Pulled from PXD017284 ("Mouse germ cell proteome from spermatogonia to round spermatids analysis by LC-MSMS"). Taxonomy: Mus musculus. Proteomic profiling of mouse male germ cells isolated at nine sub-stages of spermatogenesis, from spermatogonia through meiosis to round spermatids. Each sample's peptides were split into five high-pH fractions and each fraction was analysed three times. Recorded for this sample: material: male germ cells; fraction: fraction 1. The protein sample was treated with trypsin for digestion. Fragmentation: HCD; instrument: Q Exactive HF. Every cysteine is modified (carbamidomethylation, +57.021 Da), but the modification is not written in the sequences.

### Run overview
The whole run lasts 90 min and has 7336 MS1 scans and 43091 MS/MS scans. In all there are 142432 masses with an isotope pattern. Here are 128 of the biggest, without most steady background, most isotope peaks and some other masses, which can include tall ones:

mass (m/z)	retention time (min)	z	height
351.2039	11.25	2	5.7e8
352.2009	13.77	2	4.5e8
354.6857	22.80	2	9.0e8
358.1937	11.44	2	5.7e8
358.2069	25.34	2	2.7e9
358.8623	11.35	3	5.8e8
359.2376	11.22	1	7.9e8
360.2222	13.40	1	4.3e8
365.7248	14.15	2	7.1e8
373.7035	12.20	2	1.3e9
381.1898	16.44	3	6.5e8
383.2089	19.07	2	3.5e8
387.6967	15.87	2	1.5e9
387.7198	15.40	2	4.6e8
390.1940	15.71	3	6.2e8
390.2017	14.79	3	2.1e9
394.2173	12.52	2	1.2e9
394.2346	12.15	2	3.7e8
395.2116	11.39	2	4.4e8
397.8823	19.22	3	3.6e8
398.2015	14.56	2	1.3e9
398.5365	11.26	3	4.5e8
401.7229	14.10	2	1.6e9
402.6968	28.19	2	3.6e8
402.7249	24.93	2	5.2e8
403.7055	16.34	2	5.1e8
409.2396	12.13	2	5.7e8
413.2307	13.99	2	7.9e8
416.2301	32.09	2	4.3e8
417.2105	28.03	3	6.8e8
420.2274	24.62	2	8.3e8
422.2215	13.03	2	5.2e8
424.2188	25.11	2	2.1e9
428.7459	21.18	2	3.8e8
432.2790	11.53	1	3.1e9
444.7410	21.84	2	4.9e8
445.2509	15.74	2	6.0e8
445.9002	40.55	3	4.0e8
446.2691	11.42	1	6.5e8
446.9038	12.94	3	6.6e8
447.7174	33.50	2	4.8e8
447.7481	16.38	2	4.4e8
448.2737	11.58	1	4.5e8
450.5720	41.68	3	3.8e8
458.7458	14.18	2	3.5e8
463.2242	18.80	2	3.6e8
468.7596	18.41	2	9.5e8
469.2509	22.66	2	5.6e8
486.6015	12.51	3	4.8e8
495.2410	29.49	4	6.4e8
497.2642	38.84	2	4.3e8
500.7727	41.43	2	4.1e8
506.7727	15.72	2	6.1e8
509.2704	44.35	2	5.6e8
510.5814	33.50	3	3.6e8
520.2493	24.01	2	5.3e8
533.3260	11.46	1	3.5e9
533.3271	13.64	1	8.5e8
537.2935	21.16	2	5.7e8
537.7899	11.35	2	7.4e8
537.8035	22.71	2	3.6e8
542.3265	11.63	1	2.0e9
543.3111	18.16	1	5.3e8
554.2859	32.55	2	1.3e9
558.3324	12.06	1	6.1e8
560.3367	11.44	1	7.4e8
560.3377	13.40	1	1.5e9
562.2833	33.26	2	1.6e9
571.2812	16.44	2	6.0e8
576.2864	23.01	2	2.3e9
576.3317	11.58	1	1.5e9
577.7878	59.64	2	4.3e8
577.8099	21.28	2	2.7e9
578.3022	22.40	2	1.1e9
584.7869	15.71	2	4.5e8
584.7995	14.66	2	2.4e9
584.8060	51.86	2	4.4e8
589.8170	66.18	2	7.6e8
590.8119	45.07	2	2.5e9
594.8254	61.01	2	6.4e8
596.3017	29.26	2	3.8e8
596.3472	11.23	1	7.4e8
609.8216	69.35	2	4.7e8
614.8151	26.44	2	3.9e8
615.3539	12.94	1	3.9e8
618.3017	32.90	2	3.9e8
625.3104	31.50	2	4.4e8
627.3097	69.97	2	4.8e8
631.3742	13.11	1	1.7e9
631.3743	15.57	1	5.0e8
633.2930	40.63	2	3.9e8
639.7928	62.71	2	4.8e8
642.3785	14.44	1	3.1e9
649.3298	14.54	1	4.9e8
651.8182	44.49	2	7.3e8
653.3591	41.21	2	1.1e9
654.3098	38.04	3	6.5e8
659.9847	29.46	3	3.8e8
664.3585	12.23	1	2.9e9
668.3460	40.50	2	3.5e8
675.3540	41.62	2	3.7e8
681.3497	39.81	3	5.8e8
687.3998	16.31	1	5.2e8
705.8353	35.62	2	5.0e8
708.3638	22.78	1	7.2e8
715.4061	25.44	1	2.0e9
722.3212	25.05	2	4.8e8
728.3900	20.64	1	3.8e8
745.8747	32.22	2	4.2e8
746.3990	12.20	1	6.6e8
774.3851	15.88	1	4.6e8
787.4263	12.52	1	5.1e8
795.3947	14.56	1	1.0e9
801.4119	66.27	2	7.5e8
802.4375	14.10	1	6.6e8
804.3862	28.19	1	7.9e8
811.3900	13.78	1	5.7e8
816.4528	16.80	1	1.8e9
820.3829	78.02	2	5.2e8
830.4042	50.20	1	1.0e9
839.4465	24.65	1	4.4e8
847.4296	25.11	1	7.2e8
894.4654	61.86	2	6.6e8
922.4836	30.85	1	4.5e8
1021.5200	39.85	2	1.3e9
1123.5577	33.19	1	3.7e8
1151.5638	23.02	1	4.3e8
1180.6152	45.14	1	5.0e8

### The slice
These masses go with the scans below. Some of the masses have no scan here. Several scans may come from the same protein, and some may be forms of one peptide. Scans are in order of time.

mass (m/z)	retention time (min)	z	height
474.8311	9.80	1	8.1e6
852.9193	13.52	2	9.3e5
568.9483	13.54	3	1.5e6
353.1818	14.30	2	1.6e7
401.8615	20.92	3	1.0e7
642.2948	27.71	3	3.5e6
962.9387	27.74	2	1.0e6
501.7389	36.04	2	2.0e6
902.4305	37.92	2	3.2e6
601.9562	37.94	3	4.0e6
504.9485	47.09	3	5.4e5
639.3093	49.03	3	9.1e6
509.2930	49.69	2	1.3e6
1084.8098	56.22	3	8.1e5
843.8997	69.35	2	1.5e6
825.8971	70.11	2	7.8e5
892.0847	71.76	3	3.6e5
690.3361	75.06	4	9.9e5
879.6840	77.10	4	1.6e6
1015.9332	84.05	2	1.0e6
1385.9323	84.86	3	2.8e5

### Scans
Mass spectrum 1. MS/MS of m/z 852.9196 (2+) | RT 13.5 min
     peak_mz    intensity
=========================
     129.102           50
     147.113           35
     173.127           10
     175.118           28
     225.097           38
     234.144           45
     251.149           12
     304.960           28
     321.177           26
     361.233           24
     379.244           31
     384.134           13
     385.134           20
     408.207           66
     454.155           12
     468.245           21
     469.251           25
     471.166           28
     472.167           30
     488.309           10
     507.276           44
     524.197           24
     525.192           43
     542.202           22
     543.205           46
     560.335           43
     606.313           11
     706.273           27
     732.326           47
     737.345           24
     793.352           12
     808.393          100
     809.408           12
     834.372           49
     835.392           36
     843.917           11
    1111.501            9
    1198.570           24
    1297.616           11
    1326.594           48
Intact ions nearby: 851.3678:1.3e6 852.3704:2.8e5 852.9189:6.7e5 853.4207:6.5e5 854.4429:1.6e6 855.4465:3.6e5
Peak assignments:
- 129.102: y1-H2O
- 147.113: y1
- 234.144: y2
- 321.177: y3
- 361.233: b3-H2O
- 379.244: b3
- 408.207: y4
- 507.276: y5
- 732.326: y14^2
- 843.917: p-H2O^2
- 1111.501: y11
- 1198.570: b11
- 1297.616: b12
- 1326.594: y13
Best hit: KLHSQDDSSTVVSSSK (very high)
Source protein: Bromodomain PHD finger transcription factor (Bptf, A2A654)

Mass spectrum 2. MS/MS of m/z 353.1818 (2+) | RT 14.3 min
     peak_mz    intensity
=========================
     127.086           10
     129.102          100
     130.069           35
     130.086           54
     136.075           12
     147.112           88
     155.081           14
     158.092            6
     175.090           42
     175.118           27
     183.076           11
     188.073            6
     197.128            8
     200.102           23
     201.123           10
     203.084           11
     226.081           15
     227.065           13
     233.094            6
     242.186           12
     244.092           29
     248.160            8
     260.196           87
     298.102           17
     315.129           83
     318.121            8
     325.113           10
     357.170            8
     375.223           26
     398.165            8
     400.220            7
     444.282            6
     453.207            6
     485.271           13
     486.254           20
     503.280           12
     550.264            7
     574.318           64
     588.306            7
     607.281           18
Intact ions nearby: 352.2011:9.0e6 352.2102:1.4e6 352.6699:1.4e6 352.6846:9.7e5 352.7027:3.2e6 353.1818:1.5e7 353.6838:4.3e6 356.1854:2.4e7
Peak assignments:
- 129.102: y1-H2O
- 130.086: y1-NH3
- 147.112: y1
- 175.090: a2
- 203.084: b2
- 485.271: y5-H2O
- 486.254: y5-NH3
- 503.280: y5
- 574.318: y6
Best hit: MAAPTSK (very low)
Source protein: Protein TASOR 2 (Tasor2, Q5DTT3), if the peptide is right

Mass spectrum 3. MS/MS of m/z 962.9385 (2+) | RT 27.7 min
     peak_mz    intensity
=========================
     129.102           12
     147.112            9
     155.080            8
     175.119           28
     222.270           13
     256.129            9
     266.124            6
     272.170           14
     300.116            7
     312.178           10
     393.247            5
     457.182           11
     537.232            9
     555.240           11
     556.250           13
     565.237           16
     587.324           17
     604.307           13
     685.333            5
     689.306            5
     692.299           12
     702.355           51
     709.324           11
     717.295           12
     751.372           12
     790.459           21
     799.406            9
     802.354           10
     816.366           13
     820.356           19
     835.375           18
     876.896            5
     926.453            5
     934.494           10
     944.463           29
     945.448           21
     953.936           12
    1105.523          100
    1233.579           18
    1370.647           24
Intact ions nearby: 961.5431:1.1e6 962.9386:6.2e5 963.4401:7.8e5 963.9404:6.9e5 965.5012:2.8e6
Peak assignments:
- 155.080: b2
- 175.119: y1
- 256.129: b3
- 266.124: internal HQ
- 300.116: internal PSD
- 537.232: b6-H2O
- 555.240: b6
- 565.237: internal PSDHQ
- 692.299: b7
- 751.372: y6
- 802.354: b8-H2O
- 820.356: b8
- 835.375: y14^2
- 876.896: y15-H2O^2
- 953.936: p-H2O^2
- 1105.523: y9
- 1233.579: y10
- 1370.647: y11
Best hit: PGTPSDHQPQEATQFER (high)
Source protein: GRB10-interacting GYF protein 2 (Gigyf2, Q6Y7W8)

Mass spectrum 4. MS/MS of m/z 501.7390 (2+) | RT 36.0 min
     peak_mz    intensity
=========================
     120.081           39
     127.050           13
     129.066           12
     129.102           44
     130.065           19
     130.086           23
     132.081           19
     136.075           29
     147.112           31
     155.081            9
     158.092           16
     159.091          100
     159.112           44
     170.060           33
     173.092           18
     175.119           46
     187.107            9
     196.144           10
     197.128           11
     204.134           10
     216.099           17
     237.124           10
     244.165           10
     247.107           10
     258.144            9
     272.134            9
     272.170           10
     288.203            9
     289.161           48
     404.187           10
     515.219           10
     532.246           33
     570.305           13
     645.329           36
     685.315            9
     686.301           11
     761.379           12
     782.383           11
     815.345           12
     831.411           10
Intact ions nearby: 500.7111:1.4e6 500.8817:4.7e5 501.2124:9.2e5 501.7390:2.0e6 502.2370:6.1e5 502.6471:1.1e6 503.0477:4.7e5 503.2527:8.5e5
Peak assignments:
- 158.092: y1-NH3
- 159.091: immonium W
- 175.119: y1
- 272.134: y2-NH3
- 289.161: y2
- 404.187: y3
- 515.219: y4-NH3
- 532.246: y4
- 645.329: y5
- 831.411: y6
Best hit: GNWLQDNR (very high)
Source protein: RNA guanine-N7 methyltransferase activating subunit (Ramac, Q9CQY2)

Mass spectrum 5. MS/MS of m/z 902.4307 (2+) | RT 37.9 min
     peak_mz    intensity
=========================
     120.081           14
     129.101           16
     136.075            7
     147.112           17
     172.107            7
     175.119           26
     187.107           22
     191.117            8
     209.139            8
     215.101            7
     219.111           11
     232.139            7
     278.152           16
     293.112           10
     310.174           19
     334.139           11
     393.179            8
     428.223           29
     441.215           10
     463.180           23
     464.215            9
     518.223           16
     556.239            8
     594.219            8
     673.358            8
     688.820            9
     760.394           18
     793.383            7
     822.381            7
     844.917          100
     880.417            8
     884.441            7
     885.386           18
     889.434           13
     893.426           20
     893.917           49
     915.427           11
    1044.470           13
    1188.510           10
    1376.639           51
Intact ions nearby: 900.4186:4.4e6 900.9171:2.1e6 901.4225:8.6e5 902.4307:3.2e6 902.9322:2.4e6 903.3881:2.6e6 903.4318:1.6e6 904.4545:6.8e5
Peak assignments:
- 120.081: immonium F
- 175.119: y1
- 187.107: a2
- 215.101: b2
- 232.139: y2
- 428.223: b4
- 673.358: y7
- 688.820: y13^2
- 760.394: y8
- 844.917: y16^2
- 889.434: y9
- 893.426: p-H2O^2
- 893.917: p-NH3^2
- 915.427: b8
- 1044.470: b9
- 1376.639: y13
Best hit: DVGRPNFEESGPTSVGR (very high)
Source protein: GRB10-interacting GYF protein 2 (Gigyf2, Q6Y7W8)

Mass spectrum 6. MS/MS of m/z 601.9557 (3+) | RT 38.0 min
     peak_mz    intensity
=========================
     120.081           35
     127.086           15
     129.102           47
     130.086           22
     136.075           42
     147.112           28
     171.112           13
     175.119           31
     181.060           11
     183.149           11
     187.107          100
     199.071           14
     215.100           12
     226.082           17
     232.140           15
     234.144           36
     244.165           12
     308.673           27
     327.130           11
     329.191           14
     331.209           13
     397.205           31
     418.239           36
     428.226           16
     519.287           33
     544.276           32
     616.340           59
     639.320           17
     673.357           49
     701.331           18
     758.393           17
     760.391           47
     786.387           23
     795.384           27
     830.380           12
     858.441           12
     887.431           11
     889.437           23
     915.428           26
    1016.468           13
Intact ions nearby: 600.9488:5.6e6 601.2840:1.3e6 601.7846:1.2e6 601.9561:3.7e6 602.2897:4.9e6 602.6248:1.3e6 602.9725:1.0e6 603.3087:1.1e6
Same neutral mass as scan 5, in a different charge state and at about the same time. Shared peaks include that scan's b2, b4, b8, y1, y2, y7, y8 and y9.
Peak assignments:
- 120.081: immonium F
- 175.119: y1
- 187.107: a2
- 215.100: b2
- 232.140: y2
- 308.673: y6^2
- 331.209: y3
- 418.239: y4
- 428.226: b4
- 519.287: y5
- 616.340: y6
- 639.320: b6
- 673.357: y7
- 758.393: a7
- 760.391: y8
- 786.387: b7
- 795.384: y15^2
- 887.431: a8
- 889.437: y9
- 915.428: b8
Best hit: DVGRPNFEESGPTSVGR (very high)
Source protein: GRB10-interacting GYF protein 2 (Gigyf2, Q6Y7W8)

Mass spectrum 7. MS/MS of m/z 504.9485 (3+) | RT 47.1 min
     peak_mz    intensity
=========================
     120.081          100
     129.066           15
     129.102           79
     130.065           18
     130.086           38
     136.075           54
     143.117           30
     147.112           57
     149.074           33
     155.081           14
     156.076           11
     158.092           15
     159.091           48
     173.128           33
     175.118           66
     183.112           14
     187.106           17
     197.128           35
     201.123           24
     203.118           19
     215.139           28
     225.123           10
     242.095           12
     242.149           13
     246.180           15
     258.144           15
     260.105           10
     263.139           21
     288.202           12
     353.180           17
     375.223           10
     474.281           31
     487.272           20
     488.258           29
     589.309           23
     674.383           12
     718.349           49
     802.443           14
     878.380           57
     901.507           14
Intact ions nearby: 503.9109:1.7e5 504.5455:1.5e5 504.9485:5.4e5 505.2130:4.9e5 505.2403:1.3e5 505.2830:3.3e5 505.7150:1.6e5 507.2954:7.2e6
Peak assignments:
- 158.092: y1-NH3
- 175.118: y1
- 215.139: a2
- 225.123: b2-H2O
- 353.180: b3-H2O
- 674.383: y5
- 802.443: y6
- 901.507: y7
Best hit: ELQIQVQEELKR (high)
Source protein: Bromodomain PHD finger transcription factor (Bptf, A2A654)

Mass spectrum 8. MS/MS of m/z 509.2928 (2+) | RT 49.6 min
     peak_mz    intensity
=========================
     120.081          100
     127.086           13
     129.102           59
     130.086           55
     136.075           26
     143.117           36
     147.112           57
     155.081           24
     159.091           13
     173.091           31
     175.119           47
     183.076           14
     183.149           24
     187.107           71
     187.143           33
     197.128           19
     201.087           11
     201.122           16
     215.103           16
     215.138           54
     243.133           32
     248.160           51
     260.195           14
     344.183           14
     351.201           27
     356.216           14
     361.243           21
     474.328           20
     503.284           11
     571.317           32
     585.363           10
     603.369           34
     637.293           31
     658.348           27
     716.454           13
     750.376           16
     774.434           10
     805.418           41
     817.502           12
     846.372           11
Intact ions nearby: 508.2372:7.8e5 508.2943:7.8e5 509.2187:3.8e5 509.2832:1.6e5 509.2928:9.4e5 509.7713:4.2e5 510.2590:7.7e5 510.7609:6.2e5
Peak assignments:
- 129.102: y1-H2O
- 130.086: y1-NH3
- 147.112: y1
- 173.091: a2
- 183.076: b2-H2O
- 201.087: b2
- 248.160: y2
- 344.183: internal TLE
- 356.216: internal LEL
- 361.243: y3
- 474.328: y4
- 585.363: y5-H2O
- 603.369: y5
- 716.454: y6
- 817.502: y7
Best hit: EATLELITK (very high)
Source protein: Protein FAM13B (Fam13b, Q8K2H3)

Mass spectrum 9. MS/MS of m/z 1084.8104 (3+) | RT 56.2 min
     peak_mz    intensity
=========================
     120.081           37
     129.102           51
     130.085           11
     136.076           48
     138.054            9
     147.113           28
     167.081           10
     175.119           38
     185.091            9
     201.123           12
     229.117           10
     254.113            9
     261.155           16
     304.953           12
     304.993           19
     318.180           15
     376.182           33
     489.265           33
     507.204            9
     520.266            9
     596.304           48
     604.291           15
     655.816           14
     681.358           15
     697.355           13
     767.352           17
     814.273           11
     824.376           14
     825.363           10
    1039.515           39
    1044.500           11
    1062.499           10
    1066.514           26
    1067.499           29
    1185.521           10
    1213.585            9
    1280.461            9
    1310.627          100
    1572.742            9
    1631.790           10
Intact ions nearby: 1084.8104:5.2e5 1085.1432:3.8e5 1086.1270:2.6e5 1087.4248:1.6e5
Peak assignments:
- 120.081: immonium F
- 129.102: y1-H2O
- 130.085: y1-NH3
- 147.113: y1
- 201.123: b2
- 520.266: y10^2
- 596.304: y5
- 655.816: y13^2
- 697.355: y6
- 1039.515: y10
- 1044.500: y20^2
- 1213.585: y12
- 1310.627: y13
Best hit: LSENSGDENMSDVTFDSLPSSPSSATPHSQK selected as M+1 (high)
Source protein: Eukaryotic elongation factor 2 kinase (Eef2k, O08796)

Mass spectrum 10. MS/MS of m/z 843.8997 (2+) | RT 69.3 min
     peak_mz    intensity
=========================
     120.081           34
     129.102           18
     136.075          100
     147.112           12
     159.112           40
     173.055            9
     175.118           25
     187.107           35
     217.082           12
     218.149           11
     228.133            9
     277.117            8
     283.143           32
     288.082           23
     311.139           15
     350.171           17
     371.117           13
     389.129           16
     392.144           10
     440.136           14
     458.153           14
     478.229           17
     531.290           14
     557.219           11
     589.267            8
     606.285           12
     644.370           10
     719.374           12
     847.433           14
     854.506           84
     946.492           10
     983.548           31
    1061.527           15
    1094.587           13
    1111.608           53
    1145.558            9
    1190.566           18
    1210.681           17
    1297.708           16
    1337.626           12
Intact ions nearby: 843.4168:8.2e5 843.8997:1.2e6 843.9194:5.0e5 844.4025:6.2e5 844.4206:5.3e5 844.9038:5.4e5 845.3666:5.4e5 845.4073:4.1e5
Peak assignments:
- 120.081: immonium F
- 129.102: y1-H2O
- 136.075: immonium Y
- 147.112: y1
- 159.112: a2
- 187.107: b2
- 218.149: y2
- 228.133: internal VQ
- 277.117: internal FE
- 283.143: internal YF-CO
- 311.139: internal YF
- 350.171: b3
- 392.144: internal FED
- 478.229: y4
- 589.267: y5-NH3
- 606.285: y5
- 719.374: y6
- 847.433: y7
- 946.492: y8
- 1061.527: y9
- 1190.566: y10
- 1337.626: y11
Best hit: SVYFEDVQLQMEAK (very high)
Source protein: Eukaryotic elongation factor 2 kinase (Eef2k, O08796)

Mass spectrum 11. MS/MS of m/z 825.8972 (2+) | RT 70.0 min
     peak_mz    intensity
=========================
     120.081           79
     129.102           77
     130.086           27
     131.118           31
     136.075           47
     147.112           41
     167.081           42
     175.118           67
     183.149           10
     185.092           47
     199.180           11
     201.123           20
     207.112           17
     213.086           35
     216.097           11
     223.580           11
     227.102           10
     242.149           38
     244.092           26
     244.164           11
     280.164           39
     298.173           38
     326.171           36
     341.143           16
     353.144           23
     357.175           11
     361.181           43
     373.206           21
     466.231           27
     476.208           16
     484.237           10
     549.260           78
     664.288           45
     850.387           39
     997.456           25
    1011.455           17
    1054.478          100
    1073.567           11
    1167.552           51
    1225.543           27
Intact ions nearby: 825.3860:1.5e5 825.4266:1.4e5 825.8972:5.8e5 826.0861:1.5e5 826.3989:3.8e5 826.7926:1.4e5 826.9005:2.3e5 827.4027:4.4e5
Peak assignments:
- 120.081: immonium F
- 167.081: internal PS-H2O
- 175.118: y1
- 185.092: internal PS
- 201.123: internal SL
- 213.086: internal DP
- 280.164: internal PSL-H2O
- 298.173: internal PSL
- 353.144: b4-H2O
- 466.231: b5-H2O
- 484.237: b5
- 549.260: y5
- 664.288: y6
- 850.387: y8
- 997.456: y9
- 1054.478: y10
- 1167.552: y11
Best hit: ADPSLLGFSVN(deam)ASSER (high)
Source protein: GRB10-interacting GYF protein 2 (Gigyf2, Q6Y7W8)

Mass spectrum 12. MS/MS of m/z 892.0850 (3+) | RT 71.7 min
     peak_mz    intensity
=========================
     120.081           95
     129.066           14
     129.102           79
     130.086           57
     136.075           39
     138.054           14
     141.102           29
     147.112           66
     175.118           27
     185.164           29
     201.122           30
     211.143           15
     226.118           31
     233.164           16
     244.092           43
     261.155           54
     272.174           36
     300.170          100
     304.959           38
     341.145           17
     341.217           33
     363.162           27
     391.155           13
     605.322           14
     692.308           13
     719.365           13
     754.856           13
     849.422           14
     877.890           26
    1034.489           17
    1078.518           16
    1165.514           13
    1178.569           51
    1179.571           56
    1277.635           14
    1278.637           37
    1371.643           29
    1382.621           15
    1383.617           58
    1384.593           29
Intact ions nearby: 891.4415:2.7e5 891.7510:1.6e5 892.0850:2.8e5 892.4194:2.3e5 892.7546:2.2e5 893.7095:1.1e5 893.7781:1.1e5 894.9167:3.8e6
Peak assignments:
- 129.102: y1-H2O
- 130.086: y1-NH3
- 147.112: y1
- 185.164: a2
- 261.155: y2
- 719.365: y6
- 754.856: b12^2
- 877.890: b14^2
- 1034.489: y9
- 1165.514: y10
- 1371.643: b11
Best hit: VLEDIREEMQQHMDVTEDLTNK selected as M+1 (high)
Source protein: Bromodomain PHD finger transcription factor (Bptf, A2A654)

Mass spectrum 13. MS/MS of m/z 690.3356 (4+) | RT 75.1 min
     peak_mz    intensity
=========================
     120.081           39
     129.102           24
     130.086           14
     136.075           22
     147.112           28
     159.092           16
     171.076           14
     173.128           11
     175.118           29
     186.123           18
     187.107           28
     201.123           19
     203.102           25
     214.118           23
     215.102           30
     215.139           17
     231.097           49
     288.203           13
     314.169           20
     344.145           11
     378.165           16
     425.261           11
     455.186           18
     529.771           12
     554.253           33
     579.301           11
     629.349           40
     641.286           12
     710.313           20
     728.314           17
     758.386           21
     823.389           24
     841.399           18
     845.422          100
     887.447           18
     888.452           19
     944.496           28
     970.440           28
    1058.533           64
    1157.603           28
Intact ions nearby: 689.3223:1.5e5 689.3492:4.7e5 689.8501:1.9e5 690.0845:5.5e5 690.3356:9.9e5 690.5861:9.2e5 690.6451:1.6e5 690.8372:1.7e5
Peak assignments:
- 120.081: immonium F
- 173.128: internal SL-CO
- 175.118: y1
- 186.123: internal VN-CO
- 187.107: internal VS
- 201.123: internal SL
- 203.102: a2
- 214.118: internal VN
- 215.102: internal VD
- 231.097: b2
- 288.203: y2
- 314.169: internal VDV
- 344.145: internal EVD
- 425.261: y3
- 455.186: b4
- 529.771: y9^2
- 554.253: b5
- 579.301: y10^2
- 629.349: y5
- 641.286: b6
- 710.313: b7-H2O
- 728.314: b7
- 758.386: y6
- 823.389: b8-H2O
- 841.399: b8
- 845.422: y7
- 944.496: y8
- 970.440: b9
- 1058.533: y9
- 1157.603: y10
Best hit: TESHVSSLESTEVDVVNVSEGFHLR selected as M+1 (very high)
Source protein: Bromodomain PHD finger transcription factor (Bptf, A2A654)

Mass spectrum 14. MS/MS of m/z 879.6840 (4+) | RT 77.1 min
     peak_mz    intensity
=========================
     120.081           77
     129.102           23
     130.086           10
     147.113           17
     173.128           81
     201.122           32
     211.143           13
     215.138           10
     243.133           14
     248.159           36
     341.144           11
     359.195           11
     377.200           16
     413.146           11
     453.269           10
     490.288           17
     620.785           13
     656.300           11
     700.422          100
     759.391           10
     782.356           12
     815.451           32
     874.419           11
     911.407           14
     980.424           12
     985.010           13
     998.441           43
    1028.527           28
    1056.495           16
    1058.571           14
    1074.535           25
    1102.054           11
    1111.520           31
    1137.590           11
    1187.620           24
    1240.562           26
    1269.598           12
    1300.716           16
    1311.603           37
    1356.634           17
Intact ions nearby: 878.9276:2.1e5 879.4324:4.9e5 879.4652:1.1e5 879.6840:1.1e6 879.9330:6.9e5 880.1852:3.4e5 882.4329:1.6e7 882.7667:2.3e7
Peak assignments:
- 120.081: immonium F
- 129.102: y1-H2O
- 130.086: y1-NH3
- 147.113: y1
- 173.128: a2
- 201.122: b2
- 211.143: internal PL
- 215.138: internal LE-CO
- 243.133: internal LE
- 248.159: y2
- 359.195: y3-H2O
- 377.200: y3
- 453.269: internal PLLE
- 490.288: y4
- 620.785: b11^2
- 656.300: b12^2
- 700.422: y6
- 782.356: b7
- 815.451: y7
- 980.424: b9-H2O
- 985.010: y18^2
- 998.441: b9
- 1028.527: y19^2
- 1058.571: y10
- 1102.054: y20^2
- 1111.520: b10
- 1137.590: y21^2
- 1187.620: y11
- 1240.562: b11
- 1311.603: b12
Best hit: SLESLDHSEIEAFSNVERPSVEGSVDPLLETK selected as M+2 (very high)
Source protein: Protein TASOR 2 (Tasor2, Q5DTT3)

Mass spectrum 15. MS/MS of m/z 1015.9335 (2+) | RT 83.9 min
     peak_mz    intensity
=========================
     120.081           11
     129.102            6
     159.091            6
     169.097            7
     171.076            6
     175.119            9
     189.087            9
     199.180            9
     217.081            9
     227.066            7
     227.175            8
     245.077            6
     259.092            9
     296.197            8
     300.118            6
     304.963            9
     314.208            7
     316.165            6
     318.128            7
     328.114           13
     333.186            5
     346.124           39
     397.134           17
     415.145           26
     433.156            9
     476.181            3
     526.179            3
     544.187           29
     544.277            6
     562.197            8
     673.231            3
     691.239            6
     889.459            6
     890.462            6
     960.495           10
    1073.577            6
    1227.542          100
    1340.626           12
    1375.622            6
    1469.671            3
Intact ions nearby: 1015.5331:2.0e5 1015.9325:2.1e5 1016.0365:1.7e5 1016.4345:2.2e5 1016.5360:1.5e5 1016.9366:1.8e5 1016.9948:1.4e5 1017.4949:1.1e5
Peak assignments:
- 120.081: immonium F
- 171.076: internal TS-H2O
- 175.119: y1
- 189.087: internal TS
- 217.081: a2
- 227.066: b2-H2O
- 245.077: b2
- 259.092: internal EE
- 318.128: a3
- 328.114: b3-H2O
- 333.186: y3
- 346.124: b3
- 415.145: b4-H2O
- 433.156: b4
- 544.187: b5-H2O
- 562.197: b5
- 673.231: b6-H2O
- 691.239: b6
- 1227.542: y10
- 1340.626: y11
- 1469.671: y12
Best hit: (ac)-SDTSEEIPNFEEMFASR (very high)
Source protein: RNA guanine-N7 methyltransferase activating subunit (Ramac, Q9CQY2)

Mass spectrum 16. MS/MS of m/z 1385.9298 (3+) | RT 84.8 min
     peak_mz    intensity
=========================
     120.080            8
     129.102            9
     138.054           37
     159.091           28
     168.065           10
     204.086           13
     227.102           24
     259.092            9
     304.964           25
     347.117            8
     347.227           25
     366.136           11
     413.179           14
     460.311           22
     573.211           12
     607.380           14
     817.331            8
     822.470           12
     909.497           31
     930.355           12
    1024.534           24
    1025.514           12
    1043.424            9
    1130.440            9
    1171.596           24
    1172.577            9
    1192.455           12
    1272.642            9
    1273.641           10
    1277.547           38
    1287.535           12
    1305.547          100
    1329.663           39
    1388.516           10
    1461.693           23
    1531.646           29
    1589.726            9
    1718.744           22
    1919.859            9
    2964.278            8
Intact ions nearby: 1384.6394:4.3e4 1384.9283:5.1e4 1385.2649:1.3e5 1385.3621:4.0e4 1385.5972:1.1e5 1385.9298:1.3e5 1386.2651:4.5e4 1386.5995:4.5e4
Peak assignments:
- 120.080: immonium F
- 129.102: y1-H2O
- 159.091: immonium W
- 227.102: internal PE
- 259.092: internal EE
- 347.117: internal WC
- 347.227: y3
- 413.179: internal PEW
- 460.311: y4
- 573.211: internal PEWC
- 607.380: y5
- 822.470: y8
- 909.497: y9
- 1024.534: y10
- 1171.596: y11
- 1192.455: b12
- 1272.642: y12
- 1273.641: y12+i
- 1277.547: a13
- 1287.535: b13-H2O
- 1305.547: b13
- 1329.663: y13
- 1531.646: b15
Best hit: SGSGSIDDDRDSLPEWCLEDAEEEMGTFDSSGAFLSLK selected as M+3 (high)
Source protein: GRB10-interacting GYF protein 2 (Gigyf2, Q6Y7W8)

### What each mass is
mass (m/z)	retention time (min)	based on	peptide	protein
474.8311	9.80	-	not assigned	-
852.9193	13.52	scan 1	KLHSQDDSSTVVSSSK	Bptf
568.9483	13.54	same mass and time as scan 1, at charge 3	KLHSQDDSSTVVSSSK	Bptf
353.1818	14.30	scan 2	MAAPTSK (only a guess)	Tasor2, if the peptide is right
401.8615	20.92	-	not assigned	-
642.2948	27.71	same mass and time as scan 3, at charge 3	PGTPSDHQPQEATQFER	Gigyf2
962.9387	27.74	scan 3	PGTPSDHQPQEATQFER	Gigyf2
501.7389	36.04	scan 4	GNWLQDNR	Ramac
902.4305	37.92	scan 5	DVGRPNFEESGPTSVGR	Gigyf2
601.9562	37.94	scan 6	DVGRPNFEESGPTSVGR	Gigyf2
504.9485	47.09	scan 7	ELQIQVQEELKR	Bptf
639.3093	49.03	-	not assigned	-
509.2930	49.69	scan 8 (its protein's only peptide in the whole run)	EATLELITK	Fam13b (rests on one peptide)
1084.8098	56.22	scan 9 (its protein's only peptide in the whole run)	LSENSGDENMSDVTFDSLPSSPSSATPHSQK selected as M+1	Eef2k (rests on one peptide)
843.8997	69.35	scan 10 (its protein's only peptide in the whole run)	SVYFEDVQLQMEAK	Eef2k (rests on one peptide)
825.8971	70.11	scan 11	ADPSLLGFSVN(deam)ASSER	Gigyf2
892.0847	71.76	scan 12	VLEDIREEMQQHMDVTEDLTNK selected as M+1	Bptf
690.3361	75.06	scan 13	TESHVSSLESTEVDVVNVSEGFHLR selected as M+1	Bptf
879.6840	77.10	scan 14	SLESLDHSEIEAFSNVERPSVEGSVDPLLETK selected as M+2	Tasor2
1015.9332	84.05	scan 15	(ac)-SDTSEEIPNFEEMFASR	Ramac
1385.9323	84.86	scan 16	SGSGSIDDDRDSLPEWCLEDAEEEMGTFDSSGAFLSLK selected as M+3	Gigyf2

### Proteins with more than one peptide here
- Scans 1, 7, 12 and 13: 4 peptides of Bromodomain PHD finger transcription factor (Bptf, A2A654). These scans cover residues 531-552, 1152-1176, 1363-1378 and 2749-2760 of its 3036 residues.
- Scans 3, 5, 6, 11 and 16: 4 peptides of GRB10-interacting GYF protein 2 (Gigyf2, Q6Y7W8). These scans cover residues 177-193, 274-311, 381-397 and 1264-1279 of its 1291 residues.
- Scans 4 and 15: 2 peptides of RNA guanine-N7 methyltransferase activating subunit (Ramac, Q9CQY2). These scans cover residues 2-18 and 55-62 of its 119 residues.
- Scans 9 and 10: 2 peptides of Eukaryotic elongation factor 2 kinase (Eef2k, O08796). These scans cover residues 178-191 and 375-405 of its 724 residues.